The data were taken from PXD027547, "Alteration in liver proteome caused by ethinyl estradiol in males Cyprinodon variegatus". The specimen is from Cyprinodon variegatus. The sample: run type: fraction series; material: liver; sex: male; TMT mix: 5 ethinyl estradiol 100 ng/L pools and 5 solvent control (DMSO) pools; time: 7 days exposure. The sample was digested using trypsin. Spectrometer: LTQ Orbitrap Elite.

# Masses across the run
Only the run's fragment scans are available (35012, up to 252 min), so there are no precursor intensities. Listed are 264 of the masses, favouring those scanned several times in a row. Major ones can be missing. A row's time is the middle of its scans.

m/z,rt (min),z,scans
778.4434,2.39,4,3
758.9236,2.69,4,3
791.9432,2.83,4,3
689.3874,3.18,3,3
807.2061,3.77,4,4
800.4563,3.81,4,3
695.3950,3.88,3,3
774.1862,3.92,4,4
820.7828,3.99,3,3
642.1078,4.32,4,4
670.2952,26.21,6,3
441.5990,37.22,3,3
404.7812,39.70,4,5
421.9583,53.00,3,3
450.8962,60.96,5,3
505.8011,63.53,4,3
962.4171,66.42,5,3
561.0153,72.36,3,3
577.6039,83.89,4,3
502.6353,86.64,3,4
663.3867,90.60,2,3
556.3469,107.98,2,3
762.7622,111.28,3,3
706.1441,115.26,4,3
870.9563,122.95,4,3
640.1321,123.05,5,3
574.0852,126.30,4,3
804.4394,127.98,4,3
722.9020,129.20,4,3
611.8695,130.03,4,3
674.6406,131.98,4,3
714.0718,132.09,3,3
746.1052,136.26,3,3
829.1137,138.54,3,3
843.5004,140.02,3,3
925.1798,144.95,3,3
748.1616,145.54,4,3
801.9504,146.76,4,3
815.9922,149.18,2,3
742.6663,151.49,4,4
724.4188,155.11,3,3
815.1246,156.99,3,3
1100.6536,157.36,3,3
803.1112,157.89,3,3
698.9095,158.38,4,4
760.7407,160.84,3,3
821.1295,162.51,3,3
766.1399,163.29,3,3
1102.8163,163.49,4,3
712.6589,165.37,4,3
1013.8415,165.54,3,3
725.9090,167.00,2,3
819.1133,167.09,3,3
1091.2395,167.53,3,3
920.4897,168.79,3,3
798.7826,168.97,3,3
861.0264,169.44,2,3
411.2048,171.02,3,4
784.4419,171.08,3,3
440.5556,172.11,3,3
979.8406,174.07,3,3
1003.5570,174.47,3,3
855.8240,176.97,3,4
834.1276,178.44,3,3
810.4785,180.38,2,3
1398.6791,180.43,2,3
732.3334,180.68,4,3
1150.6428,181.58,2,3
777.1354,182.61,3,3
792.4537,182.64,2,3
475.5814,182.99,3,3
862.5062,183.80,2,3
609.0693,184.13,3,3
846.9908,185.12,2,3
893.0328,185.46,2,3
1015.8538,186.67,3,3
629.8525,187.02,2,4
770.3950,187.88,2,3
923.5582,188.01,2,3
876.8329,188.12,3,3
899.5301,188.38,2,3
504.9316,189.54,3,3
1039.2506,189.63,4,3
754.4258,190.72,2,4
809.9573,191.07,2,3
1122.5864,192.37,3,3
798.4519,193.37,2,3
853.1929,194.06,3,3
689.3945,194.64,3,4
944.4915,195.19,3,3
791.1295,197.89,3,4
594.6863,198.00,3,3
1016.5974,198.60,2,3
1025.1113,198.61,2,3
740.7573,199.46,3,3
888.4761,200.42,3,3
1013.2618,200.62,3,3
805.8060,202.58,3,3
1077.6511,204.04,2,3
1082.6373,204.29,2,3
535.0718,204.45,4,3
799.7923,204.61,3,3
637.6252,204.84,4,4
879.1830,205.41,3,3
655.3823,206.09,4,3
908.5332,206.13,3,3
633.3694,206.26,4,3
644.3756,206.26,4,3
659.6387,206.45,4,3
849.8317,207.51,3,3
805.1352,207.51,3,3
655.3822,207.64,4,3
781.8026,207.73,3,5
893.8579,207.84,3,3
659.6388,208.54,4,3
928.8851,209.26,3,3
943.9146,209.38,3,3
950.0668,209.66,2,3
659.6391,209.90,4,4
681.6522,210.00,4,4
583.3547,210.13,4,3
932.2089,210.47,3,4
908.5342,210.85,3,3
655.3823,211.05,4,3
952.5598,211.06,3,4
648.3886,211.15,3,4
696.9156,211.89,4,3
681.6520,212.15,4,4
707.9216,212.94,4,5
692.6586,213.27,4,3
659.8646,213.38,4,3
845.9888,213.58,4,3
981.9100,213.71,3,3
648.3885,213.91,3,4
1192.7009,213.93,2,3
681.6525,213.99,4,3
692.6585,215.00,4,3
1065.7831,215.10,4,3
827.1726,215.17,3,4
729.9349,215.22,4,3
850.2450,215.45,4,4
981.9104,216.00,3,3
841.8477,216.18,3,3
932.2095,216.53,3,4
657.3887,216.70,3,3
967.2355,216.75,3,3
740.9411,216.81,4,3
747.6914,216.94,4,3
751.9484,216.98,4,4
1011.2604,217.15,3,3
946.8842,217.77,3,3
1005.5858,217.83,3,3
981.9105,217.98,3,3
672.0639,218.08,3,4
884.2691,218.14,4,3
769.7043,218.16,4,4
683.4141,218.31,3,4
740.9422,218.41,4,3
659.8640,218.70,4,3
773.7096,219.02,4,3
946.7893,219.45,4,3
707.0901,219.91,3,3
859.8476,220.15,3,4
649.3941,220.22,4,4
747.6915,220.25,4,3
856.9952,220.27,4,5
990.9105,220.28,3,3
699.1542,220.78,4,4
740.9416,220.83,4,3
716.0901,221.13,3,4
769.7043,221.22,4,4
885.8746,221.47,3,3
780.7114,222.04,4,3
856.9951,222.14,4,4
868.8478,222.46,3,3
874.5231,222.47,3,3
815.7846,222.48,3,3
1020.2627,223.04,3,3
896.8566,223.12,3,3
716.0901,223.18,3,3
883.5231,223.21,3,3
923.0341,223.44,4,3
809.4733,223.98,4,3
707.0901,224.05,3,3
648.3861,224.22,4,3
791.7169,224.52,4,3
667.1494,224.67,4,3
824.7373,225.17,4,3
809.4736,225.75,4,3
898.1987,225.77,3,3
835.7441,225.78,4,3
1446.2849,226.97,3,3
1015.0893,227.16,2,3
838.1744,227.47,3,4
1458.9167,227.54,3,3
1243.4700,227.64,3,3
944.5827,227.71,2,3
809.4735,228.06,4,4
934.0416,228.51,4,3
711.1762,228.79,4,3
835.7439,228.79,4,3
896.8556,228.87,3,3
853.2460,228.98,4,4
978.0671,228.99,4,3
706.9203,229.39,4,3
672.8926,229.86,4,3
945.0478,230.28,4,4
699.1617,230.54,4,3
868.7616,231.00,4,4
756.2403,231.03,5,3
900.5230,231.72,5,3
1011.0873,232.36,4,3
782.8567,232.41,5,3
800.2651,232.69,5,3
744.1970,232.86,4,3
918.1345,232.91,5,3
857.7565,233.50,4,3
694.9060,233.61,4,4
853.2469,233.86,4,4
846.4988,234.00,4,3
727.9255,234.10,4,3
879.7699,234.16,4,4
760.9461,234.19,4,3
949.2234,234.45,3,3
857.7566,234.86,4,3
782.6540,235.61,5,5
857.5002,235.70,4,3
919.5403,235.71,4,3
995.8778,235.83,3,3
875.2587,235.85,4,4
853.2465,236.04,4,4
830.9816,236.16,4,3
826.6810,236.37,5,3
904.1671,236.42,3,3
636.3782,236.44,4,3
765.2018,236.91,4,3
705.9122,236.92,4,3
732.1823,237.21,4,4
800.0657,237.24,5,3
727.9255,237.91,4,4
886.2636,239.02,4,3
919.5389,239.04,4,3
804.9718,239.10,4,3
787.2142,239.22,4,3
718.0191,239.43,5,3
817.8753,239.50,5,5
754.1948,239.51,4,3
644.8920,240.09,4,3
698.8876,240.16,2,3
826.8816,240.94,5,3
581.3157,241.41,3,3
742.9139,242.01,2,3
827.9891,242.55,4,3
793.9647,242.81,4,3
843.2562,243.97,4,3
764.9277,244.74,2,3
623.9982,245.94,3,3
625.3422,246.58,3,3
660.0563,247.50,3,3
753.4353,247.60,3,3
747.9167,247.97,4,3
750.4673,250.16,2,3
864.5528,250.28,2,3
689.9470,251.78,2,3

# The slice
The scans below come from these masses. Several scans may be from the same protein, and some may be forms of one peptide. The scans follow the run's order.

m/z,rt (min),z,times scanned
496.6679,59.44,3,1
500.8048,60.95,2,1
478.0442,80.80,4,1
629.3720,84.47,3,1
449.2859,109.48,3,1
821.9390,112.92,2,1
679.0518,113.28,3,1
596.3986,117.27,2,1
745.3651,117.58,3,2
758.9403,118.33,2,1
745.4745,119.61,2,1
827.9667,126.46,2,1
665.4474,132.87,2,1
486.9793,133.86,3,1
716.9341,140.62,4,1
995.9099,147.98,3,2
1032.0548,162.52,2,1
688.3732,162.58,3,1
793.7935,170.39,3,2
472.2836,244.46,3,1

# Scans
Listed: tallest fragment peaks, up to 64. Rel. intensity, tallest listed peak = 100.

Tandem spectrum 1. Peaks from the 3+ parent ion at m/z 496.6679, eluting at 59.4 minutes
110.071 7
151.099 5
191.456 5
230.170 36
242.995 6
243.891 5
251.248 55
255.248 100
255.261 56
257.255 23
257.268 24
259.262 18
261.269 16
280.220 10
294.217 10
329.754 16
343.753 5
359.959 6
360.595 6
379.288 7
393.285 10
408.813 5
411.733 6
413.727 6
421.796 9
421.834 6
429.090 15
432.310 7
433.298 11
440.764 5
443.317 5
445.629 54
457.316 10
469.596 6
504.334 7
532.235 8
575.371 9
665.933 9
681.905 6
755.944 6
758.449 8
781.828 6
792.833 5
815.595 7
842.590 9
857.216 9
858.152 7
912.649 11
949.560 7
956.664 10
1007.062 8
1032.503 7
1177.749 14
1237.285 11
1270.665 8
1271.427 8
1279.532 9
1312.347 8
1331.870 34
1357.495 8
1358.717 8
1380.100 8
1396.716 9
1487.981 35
Matched peaks:
- y2, 433.30
- y3, 504.33
- y4, 575.37
- b1(2+), 294.22
- b2(2+), 343.75
- b3(2+), 393.29
- b4, 842.59
- b4(2+), 421.80
- b5(2+), 457.32
- precursor, 1487.98
- cleaved tag, 230.17
Match: [+229.1629]-K[+229.1629]VVGAAAGK[+229.1629]
Conf.: high, 90%

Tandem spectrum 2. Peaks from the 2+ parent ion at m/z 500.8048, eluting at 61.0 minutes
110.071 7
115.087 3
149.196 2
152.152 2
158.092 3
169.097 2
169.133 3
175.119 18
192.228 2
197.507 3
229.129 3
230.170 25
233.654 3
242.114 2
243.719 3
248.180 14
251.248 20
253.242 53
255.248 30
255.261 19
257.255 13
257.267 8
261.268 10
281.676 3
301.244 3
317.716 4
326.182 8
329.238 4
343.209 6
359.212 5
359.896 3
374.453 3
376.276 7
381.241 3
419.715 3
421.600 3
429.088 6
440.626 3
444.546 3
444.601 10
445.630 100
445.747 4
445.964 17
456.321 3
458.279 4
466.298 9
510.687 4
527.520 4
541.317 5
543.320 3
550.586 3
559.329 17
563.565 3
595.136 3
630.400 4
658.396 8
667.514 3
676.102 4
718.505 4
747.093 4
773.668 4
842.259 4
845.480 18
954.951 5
Matched peaks:
- y1, 175.12
- y3, 343.21
- y5, 543.32
- b1, 359.21
- b2, 458.28
- b3, 559.33
- b4, 658.40
- y1-17, 158.09
- y2-17, 229.13
- y3-17, 326.18
- b3-18, 541.32
- a4, 630.40
- cleaved tag, 230.17
Match: [+229.1629]-EVTVPAR
Conf.: low, 60%
Close rivals: anything else (low, 40%)

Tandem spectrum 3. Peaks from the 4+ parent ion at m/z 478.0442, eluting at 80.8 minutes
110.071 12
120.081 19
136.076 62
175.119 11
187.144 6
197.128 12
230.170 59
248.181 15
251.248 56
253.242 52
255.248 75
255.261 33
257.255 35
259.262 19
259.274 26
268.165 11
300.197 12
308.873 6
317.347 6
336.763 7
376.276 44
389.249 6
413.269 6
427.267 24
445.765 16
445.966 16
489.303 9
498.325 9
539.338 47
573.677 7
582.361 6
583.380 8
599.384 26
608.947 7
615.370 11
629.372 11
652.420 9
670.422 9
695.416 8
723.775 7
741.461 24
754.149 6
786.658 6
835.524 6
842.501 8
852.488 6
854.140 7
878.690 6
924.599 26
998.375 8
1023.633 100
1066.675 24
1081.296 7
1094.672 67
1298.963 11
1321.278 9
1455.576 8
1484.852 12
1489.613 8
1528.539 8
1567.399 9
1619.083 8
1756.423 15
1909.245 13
Matched peaks:
- y1, 376.28
- y2, 539.34
- y3, 652.42
- b3(2+), 427.27
- b5, 1023.63
- b6, 1094.67
- b7(2+), 629.37
- b3-18, 835.52
- a6, 1066.68
- immonium H, 110.07
- immonium Y, 136.08
- cleaved tag, 230.17
Match: [+229.1629]-HK[+229.1629]EVAAYLYK[+229.1629]
Conf.: very high, 99%

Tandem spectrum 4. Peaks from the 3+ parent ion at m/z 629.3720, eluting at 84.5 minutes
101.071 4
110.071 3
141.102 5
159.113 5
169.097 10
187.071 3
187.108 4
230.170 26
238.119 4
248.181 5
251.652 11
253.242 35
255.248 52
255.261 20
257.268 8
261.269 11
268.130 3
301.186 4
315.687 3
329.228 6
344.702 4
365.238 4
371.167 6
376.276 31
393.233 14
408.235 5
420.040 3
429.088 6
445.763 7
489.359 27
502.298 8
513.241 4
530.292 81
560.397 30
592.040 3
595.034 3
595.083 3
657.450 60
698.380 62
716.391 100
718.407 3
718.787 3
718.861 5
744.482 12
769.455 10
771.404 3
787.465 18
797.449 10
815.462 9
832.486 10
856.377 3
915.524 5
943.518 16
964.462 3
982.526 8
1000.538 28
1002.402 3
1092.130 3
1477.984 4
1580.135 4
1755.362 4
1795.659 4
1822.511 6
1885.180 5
Matched peaks:
- y1, 376.28
- y2, 489.36
- y3, 560.40
- y4, 657.45
- y4(2+), 329.23
- y5, 744.48
- b1, 393.23
- b2, 530.29
- b4, 716.39
- b5, 815.46
- b5(2+), 408.24
- b6, 943.52
- b7, 1000.54
- b4-18, 698.38
- b5-18, 797.45
- b7-18, 982.53
- a1, 365.24
- a2, 502.30
- a5, 787.47
- a6, 915.52
- int(PA-28), 141.10
- int(VS-28), 159.11
- int(PA), 169.10
- int(VS), 187.11
- immonium Q, 101.07
- immonium H, 110.07
- cleaved tag, 230.17
Match: [+229.1629]-YHVSVQGAASPALK[+229.1629]
Conf.: very high, 99%

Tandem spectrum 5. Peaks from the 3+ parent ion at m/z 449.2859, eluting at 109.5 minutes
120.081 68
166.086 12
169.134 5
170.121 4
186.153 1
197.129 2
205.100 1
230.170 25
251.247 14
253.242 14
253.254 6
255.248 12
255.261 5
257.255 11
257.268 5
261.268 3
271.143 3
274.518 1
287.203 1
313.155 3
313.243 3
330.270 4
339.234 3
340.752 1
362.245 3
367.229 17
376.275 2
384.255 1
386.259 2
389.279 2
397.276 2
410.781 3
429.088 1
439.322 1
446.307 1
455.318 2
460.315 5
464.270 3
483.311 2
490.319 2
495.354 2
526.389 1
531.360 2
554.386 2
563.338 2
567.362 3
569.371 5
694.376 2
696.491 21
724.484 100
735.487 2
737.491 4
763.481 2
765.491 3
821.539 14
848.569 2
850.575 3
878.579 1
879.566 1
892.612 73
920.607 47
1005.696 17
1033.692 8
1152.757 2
Matched peaks:
- y1, 166.09
- y2, 313.16
- b1, 367.23
- b2, 724.48
- b3, 821.54
- b4, 920.61
- b5, 1033.69
- a1, 339.23
- a2, 696.49
- a4, 892.61
- a5, 1005.70
- int(PV-28), 169.13
- int(PV), 197.13
- int(K[+229.1629]P), 455.32
- int(K[+229.1629]PV), 554.39
- immonium F, 120.08
- cleaved tag, 230.17
Match: [+229.1629]-HK[+229.1629]PVLFF
Conf.: very high, 98%

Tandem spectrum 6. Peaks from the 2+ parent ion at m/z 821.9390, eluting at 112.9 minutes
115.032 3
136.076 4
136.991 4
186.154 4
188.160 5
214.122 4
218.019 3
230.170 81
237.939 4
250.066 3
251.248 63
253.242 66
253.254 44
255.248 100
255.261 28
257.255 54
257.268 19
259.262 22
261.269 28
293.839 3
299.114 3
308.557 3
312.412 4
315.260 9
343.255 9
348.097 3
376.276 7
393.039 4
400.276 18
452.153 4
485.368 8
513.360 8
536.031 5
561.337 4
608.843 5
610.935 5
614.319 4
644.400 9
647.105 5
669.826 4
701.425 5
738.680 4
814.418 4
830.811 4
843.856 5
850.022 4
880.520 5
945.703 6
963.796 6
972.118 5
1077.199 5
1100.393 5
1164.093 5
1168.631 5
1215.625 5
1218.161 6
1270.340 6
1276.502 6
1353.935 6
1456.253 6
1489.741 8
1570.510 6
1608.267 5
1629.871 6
Matched peaks:
- y1, 376.28
- b1, 343.26
- b2, 400.28
- b3, 513.36
- b4, 644.40
- b5, 701.43
- a1, 315.26
- a3, 485.37
- immonium Y, 136.08
- cleaved tag, 230.17
Match: [+229.1629]-IGLMGYNC[+57.0215]EK[+229.1629]
Conf.: high, 90%

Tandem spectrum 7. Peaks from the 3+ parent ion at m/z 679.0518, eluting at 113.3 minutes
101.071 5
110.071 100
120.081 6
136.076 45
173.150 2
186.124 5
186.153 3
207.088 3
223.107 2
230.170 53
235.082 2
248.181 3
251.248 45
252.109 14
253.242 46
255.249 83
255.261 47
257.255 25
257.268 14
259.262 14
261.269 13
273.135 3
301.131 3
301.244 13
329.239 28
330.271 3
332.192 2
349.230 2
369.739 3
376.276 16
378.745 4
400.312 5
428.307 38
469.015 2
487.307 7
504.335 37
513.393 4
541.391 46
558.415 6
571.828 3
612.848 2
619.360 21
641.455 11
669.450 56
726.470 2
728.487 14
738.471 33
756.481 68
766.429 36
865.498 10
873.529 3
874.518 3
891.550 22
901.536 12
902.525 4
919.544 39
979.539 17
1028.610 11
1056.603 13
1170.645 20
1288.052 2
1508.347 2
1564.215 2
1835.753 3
Matched peaks:
- y1, 376.28
- y2, 504.34
- y3, 619.36
- y4, 766.43
- y5, 865.50
- y6, 979.54
- b1, 329.24
- b2, 428.31
- b3, 541.39
- b4, 669.45
- b5, 756.48
- b6, 919.54
- b7, 1056.60
- b8, 1170.65
- y2-17, 487.31
- b5-18, 738.47
- b6-18, 901.54
- b6-17, 902.53
- a1, 301.24
- a2, 400.31
- a3, 513.39
- a4, 641.46
- a5, 728.49
- a6, 891.55
- a7, 1028.61
- int(HN), 252.11
- int(YH-28), 273.14
- int(YH), 301.13
- immonium Q, 101.07
- immonium H, 110.07
- immonium F, 120.08
- immonium Y, 136.08
- cleaved tag, 230.17
Match: [+229.1629]-VVLQSYHNVFDQK[+229.1629]
Conf.: very high, 99%

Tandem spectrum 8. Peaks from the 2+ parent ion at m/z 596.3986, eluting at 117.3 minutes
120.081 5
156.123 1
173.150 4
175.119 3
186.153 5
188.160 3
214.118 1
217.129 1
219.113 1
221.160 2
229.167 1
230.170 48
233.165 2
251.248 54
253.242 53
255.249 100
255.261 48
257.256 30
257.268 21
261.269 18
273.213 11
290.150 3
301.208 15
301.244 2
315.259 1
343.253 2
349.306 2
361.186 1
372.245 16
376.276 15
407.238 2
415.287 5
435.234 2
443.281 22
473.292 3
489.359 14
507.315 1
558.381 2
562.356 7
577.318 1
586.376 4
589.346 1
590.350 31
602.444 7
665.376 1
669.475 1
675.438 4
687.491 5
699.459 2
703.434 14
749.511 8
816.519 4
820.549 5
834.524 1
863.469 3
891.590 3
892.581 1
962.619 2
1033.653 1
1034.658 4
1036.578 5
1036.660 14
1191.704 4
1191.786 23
Matched peaks:
- y1, 376.28
- y2, 489.36
- y3, 602.44
- y4, 749.51
- y5, 820.55
- y6, 891.59
- b1, 301.21
- b2, 372.25
- b3, 443.28
- b4, 590.35
- b5, 703.43
- b6, 816.52
- a1, 273.21
- a3, 415.29
- a4, 562.36
- a5, 675.44
- precursor, 1191.79
- int(AAF), 290.15
- immonium F, 120.08
- cleaved tag, 230.17
Match: [+229.1629]-AAAFILK[+229.1629]
Conf.: very high, 99%
Probably mixed in: [+229.1629]-VGSIIFGNR (2+), giving y1 175.12, b3 473.29, b4 586.38, b5 699.46, y8 863.47

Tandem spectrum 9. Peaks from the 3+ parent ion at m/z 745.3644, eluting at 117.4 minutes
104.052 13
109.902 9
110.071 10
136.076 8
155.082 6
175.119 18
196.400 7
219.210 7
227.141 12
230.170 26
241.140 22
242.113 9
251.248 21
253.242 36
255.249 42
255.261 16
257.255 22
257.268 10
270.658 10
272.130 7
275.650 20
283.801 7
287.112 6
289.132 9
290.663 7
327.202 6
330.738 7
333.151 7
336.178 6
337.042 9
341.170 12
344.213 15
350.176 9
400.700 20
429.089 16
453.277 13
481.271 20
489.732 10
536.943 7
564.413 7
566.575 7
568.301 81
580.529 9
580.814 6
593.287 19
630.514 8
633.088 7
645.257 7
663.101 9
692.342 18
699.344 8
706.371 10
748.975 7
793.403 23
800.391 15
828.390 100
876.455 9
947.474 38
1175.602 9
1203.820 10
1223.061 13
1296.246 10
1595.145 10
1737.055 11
Matched peaks:
- y1, 175.12
- y5, 593.29
- y6, 706.37
- y7, 793.40
- y9, 947.47
- b1, 344.21
- b2, 481.27
- b2(2+), 241.14
- b3, 568.30
- b4, 699.34
- b4(2+), 350.18
- b5, 828.39
- y2-17, 289.13
- b3-18(2+), 275.65
- b4-18(2+), 341.17
- a2, 453.28
- a5, 800.39
- int(GP), 155.08
- int(GPS), 242.11
- immonium M, 104.05
- immonium H, 110.07
- cleaved tag, 230.17
Match: [+229.1629]-NHSMEMTGGLGPSIGMVMR
Conf.: very high, 99%

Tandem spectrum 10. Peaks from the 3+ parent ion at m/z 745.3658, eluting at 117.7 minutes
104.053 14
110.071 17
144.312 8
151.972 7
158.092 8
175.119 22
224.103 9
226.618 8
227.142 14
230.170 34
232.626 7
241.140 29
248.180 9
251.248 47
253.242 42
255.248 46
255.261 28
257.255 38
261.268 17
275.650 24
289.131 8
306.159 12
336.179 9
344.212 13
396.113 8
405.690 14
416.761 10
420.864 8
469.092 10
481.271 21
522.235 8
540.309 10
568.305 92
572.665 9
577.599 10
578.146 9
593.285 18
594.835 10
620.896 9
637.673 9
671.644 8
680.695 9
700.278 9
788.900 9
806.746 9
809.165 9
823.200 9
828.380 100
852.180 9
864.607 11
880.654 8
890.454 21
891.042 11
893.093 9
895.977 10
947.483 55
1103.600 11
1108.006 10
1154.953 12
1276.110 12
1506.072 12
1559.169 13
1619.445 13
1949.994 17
The same precursor as scan 9 and at about the same time. The peaks in common include that scan's b1, b2, b2(2+), b3, b5, y1, y5 and y9.
Matched peaks:
- y1, 175.12
- y2, 306.16
- y5, 593.29
- y8, 890.45
- y9, 947.48
- b1, 344.21
- b2, 481.27
- b2(2+), 241.14
- b3, 568.31
- b5, 828.38
- y1-17, 158.09
- y2-17, 289.13
- b2-17(2+), 232.63
- b3-18(2+), 275.65
- b5-18(2+), 405.69
- b7-17(2+), 522.24
- a3, 540.31
- immonium M, 104.05
- immonium H, 110.07
- cleaved tag, 230.17
Match: [+229.1629]-NHSMEMTGGLGPSIGMVMR
Conf.: very high, 99%

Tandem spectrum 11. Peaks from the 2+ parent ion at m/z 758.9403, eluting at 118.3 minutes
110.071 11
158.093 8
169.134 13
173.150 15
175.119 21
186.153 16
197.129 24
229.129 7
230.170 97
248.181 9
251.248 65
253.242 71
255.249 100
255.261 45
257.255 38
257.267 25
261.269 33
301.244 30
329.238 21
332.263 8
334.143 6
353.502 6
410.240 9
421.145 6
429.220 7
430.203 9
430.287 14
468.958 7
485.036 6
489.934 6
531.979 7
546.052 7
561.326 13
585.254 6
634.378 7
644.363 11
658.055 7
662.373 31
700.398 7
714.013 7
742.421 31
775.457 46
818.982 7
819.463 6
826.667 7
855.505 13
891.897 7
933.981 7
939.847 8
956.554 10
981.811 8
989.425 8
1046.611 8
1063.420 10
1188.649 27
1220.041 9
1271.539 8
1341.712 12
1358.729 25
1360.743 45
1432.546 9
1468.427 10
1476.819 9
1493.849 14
Matched peaks:
- y1, 175.12
- y7, 742.42
- y8, 855.51
- y9, 956.55
- y11, 1188.65
- b1, 329.24
- b2, 430.29
- b3, 561.33
- b4, 662.37
- b5, 775.46
- y1-17, 158.09
- y2-17, 229.13
- y4-18, 429.22
- y4-17, 430.20
- b4-18, 644.36
- a1, 301.24
- a4, 634.38
- int(TMT), 334.14
- int(PVVN), 410.24
- cleaved tag, 230.17
Match: [+229.1629]-VTMTLPVVNSAR
Conf.: very high, 99%

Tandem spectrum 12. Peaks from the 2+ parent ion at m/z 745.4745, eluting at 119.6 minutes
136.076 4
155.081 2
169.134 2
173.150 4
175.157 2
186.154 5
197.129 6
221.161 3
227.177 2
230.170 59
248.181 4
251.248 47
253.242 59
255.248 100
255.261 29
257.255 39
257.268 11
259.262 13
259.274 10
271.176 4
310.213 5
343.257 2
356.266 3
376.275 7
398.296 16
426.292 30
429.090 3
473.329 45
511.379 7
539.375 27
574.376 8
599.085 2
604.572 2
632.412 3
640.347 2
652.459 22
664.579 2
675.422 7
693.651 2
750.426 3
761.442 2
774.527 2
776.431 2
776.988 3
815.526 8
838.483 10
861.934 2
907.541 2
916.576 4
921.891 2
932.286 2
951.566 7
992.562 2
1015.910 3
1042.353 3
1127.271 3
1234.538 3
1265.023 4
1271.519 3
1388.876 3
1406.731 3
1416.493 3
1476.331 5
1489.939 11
Matched peaks:
- y1, 376.28
- y2, 473.33
- y3, 574.38
- y4, 675.42
- y5, 838.48
- y6, 951.57
- b2, 426.29
- b3, 539.38
- b4, 652.46
- b5, 815.53
- b6, 916.58
- a2, 398.30
- a3, 511.38
- precursor, 1489.94
- immonium Y, 136.08
- cleaved tag, 230.17
Match: [+229.1629]-PVLLYTTPK[+229.1629]
Conf.: very high, 99%

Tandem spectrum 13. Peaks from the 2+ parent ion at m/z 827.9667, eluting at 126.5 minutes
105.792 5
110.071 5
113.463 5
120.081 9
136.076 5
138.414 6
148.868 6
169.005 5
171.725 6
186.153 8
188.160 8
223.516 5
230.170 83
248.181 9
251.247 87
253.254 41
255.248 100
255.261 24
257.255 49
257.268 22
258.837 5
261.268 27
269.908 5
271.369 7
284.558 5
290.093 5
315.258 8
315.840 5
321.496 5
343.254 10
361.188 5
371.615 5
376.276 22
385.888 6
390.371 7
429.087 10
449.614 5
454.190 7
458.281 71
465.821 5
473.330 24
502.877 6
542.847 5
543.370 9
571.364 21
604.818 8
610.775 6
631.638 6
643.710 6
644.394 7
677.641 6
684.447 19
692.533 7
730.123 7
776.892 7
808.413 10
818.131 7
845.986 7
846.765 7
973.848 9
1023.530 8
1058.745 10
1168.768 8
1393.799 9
Matched peaks:
- y1, 376.28
- y5, 808.41
- b1, 343.25
- b2, 458.28
- b3, 571.36
- b4, 684.45
- a1, 315.26
- a3, 543.37
- immonium Y, 136.08
- cleaved tag, 230.17
Match: [+229.1629]-IDILYC[+57.0215]GSQK[+229.1629]
Conf.: very high, 98%

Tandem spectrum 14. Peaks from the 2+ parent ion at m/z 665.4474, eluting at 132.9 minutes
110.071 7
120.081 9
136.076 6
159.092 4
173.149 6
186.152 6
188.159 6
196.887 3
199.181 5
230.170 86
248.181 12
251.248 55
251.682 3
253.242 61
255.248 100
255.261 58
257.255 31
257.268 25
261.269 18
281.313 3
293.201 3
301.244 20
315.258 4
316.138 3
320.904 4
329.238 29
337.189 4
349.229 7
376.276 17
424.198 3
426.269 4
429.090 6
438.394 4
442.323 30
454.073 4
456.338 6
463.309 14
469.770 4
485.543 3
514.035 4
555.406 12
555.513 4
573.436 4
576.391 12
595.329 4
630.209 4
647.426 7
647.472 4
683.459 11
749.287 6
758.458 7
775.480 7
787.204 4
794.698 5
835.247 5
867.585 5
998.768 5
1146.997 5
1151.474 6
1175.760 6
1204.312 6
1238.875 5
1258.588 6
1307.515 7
Matched peaks:
- y1, 376.28
- y2, 463.31
- y3, 576.39
- y4, 647.43
- y5, 775.48
- b1, 329.24
- b2, 442.32
- b3, 555.41
- b4, 683.46
- b6, 867.59
- y5-17, 758.46
- a1, 301.24
- int(LLQA), 426.27
- cleaved tag, 230.17
Match: [+229.1629]-VLLQALSK[+229.1629]
Conf.: very high, 99%

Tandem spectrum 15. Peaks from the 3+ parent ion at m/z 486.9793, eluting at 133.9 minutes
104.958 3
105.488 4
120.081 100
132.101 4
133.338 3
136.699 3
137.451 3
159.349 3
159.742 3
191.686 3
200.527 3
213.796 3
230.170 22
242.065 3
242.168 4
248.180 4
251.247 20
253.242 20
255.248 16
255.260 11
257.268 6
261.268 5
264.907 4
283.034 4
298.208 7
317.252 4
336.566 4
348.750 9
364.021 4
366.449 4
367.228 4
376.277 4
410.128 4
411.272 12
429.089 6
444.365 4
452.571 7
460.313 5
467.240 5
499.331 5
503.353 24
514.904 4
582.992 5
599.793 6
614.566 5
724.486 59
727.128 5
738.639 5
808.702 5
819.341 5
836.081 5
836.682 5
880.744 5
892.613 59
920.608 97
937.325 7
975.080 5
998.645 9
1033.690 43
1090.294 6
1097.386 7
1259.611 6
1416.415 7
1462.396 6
Compared with scan 5, the neutral mass is about 113.08 Da heavier. Shared peaks include that scan's b1, b2, b4 and b5.
Matched peaks:
- y1, 132.10
- b1, 367.23
- b2, 724.49
- b3(2+), 411.27
- b4, 920.61
- b5, 1033.69
- a4, 892.61
- immonium F, 120.08
- cleaved tag, 230.17
Match: [+229.1629]-HK[+229.1629]PVLFFL
Conf.: high, 95%

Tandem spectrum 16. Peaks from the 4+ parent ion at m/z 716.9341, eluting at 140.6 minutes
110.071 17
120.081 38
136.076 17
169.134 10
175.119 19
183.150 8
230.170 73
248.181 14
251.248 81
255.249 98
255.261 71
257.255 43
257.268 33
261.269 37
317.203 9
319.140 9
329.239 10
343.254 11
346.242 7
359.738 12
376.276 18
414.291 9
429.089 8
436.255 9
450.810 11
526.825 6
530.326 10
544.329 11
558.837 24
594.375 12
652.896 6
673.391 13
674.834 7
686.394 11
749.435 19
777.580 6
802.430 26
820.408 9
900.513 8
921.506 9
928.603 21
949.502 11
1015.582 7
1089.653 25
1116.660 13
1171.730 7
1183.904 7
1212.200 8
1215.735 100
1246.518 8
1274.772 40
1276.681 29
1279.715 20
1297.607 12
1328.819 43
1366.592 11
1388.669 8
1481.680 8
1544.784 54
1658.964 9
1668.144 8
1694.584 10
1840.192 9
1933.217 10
Matched peaks:
- y1, 376.28
- y7, 1274.77
- b2(2+), 359.74
- b4, 928.60
- b5(2+), 530.33
- b6, 1116.66
- b6(2+), 558.84
- b7, 1215.74
- b8, 1328.82
- immonium Y, 136.08
- cleaved tag, 230.17
Match: [+229.1629]-MK[+229.1629]PLMGVIYVPLTDK[+229.1629]DK[+229.1629]
Conf.: very high, 99%

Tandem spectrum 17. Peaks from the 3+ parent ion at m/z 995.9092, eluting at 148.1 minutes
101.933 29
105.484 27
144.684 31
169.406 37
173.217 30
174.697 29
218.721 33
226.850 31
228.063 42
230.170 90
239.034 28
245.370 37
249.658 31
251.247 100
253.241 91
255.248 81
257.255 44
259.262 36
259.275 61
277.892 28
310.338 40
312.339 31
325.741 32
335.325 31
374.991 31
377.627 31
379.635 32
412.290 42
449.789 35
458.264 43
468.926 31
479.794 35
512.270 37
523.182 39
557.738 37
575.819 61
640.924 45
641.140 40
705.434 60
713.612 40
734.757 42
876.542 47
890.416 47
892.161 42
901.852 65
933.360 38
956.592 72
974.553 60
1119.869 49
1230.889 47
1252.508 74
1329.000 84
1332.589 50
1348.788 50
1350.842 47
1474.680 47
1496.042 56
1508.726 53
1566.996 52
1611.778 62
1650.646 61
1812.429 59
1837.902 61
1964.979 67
Matched peaks: none
Match: no reliable match

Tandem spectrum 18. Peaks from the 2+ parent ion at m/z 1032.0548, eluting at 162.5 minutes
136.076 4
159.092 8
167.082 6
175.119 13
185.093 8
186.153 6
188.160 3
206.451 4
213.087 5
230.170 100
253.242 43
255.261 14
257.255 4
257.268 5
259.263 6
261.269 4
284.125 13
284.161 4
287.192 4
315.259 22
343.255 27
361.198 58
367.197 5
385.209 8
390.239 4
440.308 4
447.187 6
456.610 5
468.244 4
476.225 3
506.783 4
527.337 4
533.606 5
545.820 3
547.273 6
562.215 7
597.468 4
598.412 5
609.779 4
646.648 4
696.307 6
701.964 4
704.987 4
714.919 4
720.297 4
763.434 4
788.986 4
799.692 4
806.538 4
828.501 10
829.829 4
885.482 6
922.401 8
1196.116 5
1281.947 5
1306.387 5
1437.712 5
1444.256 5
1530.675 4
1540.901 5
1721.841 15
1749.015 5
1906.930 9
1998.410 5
Matched peaks:
- y1, 175.12
- y2, 361.20
- y3, 476.23
- y5, 696.31
- y7, 922.40
- y12, 1437.71
- b1, 343.26
- b2, 440.31
- b3, 527.34
- b6, 828.50
- a1, 315.26
- int(PEG), 284.13
- int(PSV), 284.16
- int(PSVT), 385.21
- int(PEGY), 447.19
- int(PEGYD), 562.22
- immonium Y, 136.08
- immonium W, 159.09
- cleaved tag, 230.17
Match: [+229.1629]-LPSVTTISIPEGYDWR
Conf.: very high, 99%

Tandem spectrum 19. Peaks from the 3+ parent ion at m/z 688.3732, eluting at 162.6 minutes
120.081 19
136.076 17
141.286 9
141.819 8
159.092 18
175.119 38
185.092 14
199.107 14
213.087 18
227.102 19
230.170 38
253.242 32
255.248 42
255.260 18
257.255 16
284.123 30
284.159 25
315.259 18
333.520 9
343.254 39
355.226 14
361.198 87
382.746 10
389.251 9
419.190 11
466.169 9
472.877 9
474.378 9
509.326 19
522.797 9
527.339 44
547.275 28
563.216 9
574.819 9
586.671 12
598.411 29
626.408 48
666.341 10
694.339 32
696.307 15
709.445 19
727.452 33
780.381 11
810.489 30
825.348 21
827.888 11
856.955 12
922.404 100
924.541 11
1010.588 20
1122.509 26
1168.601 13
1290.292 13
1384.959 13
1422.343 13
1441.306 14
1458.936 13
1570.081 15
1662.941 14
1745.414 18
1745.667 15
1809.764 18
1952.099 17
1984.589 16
The same neutral mass as scan 18, at another charge and at about the same time. Shared peaks include scan 18's b1, b3, y1, y2, y5 and y7.
Matched peaks:
- y1, 175.12
- y2, 361.20
- y5, 696.31
- y6, 825.35
- y7, 922.40
- y9, 1122.51
- b1, 343.25
- b3, 527.34
- b4, 626.41
- b5, 727.45
- b3-18, 509.33
- b5-18, 709.45
- b6-18, 810.49
- a1, 315.26
- a4, 598.41
- int(PS), 185.09
- int(PE-28), 199.11
- int(PE), 227.10
- int(PEG), 284.12
- int(PSV), 284.16
- immonium Y, 136.08
- immonium W, 159.09
- cleaved tag, 230.17
Match: [+229.1629]-LPSVTTISIPEGYDWR
Conf.: very high, 99%
Probably mixed in: [+229.1629]-GMEFLSAPDAYYVTLR (3+), giving y3 389.25, b3 547.28, b4 694.34, y10 1168.60

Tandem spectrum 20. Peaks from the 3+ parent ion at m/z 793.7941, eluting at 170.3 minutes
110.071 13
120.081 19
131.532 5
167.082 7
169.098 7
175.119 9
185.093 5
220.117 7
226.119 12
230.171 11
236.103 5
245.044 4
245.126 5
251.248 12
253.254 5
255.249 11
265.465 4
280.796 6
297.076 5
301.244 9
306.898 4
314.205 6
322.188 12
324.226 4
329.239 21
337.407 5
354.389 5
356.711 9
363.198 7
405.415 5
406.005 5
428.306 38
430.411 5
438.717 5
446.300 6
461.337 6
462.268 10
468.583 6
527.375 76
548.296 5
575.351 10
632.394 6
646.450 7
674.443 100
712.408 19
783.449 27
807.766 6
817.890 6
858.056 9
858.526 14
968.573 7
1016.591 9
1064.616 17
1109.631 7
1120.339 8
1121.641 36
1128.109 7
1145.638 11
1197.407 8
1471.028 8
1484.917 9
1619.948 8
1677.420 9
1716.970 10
Matched peaks:
- y1, 175.12
- y3, 363.20
- y4, 462.27
- y5, 575.35
- y6, 712.41
- y6(2+), 356.71
- y7, 783.45
- y10, 1064.62
- y11, 1121.64
- b1, 329.24
- b2, 428.31
- b3, 527.38
- b4, 674.44
- b6, 858.53
- b8, 1016.59
- b9, 1145.64
- y2-17, 245.13
- a1, 301.24
- a4, 646.45
- int(PS-18), 167.08
- int(PA), 169.10
- int(PS), 185.09
- int(GPA), 226.12
- int(LVT), 314.21
- int(LAH), 322.19
- immonium H, 110.07
- immonium F, 120.08
- cleaved tag, 230.17
Match: [+229.1629]-VVVFPSSAELGPALAHLVTSR
Conf.: very high, 99%

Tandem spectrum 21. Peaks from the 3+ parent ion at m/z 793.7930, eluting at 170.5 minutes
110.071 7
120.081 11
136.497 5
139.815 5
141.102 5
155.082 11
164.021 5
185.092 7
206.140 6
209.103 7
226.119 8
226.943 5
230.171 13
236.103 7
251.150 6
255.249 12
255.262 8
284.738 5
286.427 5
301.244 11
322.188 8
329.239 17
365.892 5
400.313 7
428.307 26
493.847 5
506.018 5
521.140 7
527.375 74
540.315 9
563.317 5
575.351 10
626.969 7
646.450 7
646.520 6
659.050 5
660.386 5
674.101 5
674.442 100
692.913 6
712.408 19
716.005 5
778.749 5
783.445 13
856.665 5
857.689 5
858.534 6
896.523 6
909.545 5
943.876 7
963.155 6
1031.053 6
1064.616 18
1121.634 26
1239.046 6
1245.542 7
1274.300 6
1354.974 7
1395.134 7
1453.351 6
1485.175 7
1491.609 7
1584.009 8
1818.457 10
Same precursor as scan 20 and at about the same time. Recurring here: scan 20's b3, b4, b6, y5, y6, y7, y10 and y11.
Matched peaks:
- y5, 575.35
- y6, 712.41
- y7, 783.45
- y8, 896.52
- y10, 1064.62
- y11, 1121.63
- b1, 329.24
- b2, 428.31
- b3, 527.38
- b4, 674.44
- b6, 858.53
- a1, 301.24
- a2, 400.31
- a4, 646.45
- int(GP), 155.08
- int(PS), 185.09
- int(AH), 209.10
- int(GPA), 226.12
- int(HL), 251.15
- int(LAH), 322.19
- immonium H, 110.07
- immonium F, 120.08
- cleaved tag, 230.17
Match: [+229.1629]-VVVFPSSAELGPALAHLVTSR
Conf.: very high, 99%

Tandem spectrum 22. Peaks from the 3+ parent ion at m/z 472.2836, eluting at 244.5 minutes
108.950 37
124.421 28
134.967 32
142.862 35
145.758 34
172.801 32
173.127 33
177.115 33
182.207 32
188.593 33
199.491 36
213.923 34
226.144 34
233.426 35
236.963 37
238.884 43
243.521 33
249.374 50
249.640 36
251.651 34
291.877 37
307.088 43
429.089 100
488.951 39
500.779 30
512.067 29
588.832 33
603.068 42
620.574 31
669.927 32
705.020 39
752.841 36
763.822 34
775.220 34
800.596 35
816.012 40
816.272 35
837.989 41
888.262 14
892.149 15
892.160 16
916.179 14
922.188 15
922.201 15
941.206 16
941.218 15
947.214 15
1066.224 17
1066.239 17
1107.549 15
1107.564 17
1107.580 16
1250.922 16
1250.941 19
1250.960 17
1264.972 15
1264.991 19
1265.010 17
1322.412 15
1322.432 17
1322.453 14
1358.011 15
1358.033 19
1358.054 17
Matched peaks: none
Match: unknown

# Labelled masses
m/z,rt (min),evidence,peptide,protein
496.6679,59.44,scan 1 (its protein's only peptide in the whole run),[+229.1629]-K[+229.1629]VVGAAAGK[+229.1629],Ribosomal protein S6 kinase (A0A3Q2D0A2) (rests on one peptide)
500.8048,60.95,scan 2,[+229.1629]-EVTVPAR (uncertain),"Beta-glucuronidase (A0A3Q2D076), if the peptide is right"
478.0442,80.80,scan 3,[+229.1629]-HK[+229.1629]EVAAYLYK[+229.1629],Alanine--glyoxylate aminotransferase (A0A3Q2FHK7)
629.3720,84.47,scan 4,[+229.1629]-YHVSVQGAASPALK[+229.1629],Beta-glucuronidase (A0A3Q2D076)
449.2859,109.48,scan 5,[+229.1629]-HK[+229.1629]PVLFF,Alanine--glyoxylate aminotransferase (A0A3Q2FHK7)
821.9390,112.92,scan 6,[+229.1629]-IGLMGYNC[+57.0215]EK[+229.1629],Alanine--glyoxylate aminotransferase (A0A3Q2FHK7)
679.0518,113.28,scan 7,[+229.1629]-VVLQSYHNVFDQK[+229.1629],Beta-glucuronidase (A0A3Q2D076)
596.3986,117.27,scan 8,[+229.1629]-AAAFILK[+229.1629],Beta-glucuronidase (A0A3Q2D076)
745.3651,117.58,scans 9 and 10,[+229.1629]-NHSMEMTGGLGPSIGMVMR,Alanine--glyoxylate aminotransferase (A0A3Q2FHK7)
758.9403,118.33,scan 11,[+229.1629]-VTMTLPVVNSAR,6-phosphogluconolactonase (A0A3Q2C665)
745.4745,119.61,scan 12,[+229.1629]-PVLLYTTPK[+229.1629],Beta-glucuronidase (A0A3Q2D076)
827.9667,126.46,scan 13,[+229.1629]-IDILYC[+57.0215]GSQK[+229.1629],Alanine--glyoxylate aminotransferase (A0A3Q2FHK7)
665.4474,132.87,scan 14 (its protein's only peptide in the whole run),[+229.1629]-VLLQALSK[+229.1629],Protein farnesyltransferase/geranylgeranyltransferase type-1 subunit alpha (A0A3Q2G4R8) (rests on one peptide)
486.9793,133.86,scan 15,[+229.1629]-HK[+229.1629]PVLFFL,Alanine--glyoxylate aminotransferase (A0A3Q2FHK7)
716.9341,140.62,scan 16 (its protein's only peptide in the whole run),[+229.1629]-MK[+229.1629]PLMGVIYVPLTDK[+229.1629]DK[+229.1629],Protein-L-isoaspartate(D-aspartate) O-methyltransferase (A0A3Q2DG77) (rests on one peptide)
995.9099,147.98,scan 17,unassigned,-
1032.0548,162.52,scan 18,[+229.1629]-LPSVTTISIPEGYDWR,Alanine--glyoxylate aminotransferase (A0A3Q2FHK7)
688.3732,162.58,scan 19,[+229.1629]-LPSVTTISIPEGYDWR,Alanine--glyoxylate aminotransferase (A0A3Q2FHK7)
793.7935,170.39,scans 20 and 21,[+229.1629]-VVVFPSSAELGPALAHLVTSR,6-phosphogluconolactonase (A0A3Q2C665)
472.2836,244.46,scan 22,unassigned,-

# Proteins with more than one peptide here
- Scans 3, 5, 6, 9, 10, 13, 15, 18 and 19: 7 peptides of Alanine--glyoxylate aminotransferase (A0A3Q2FHK7). These scans cover residues 182-189, 236-245, 328-337, 355-370 and 379-407 of its 429 residues.
- Scans 4, 7, 8 and 12: 4 peptides of Beta-glucuronidase (A0A3Q2D076). These scans cover residues 210-218, 239-252, 557-569 and 610-616 of its 639 residues. Scan 2 may belong here too.
- Scans 11, 20 and 21: 2 peptides of 6-phosphogluconolactonase (A0A3Q2C665). These scans cover residues 6-26 and 178-189 of its 253 residues.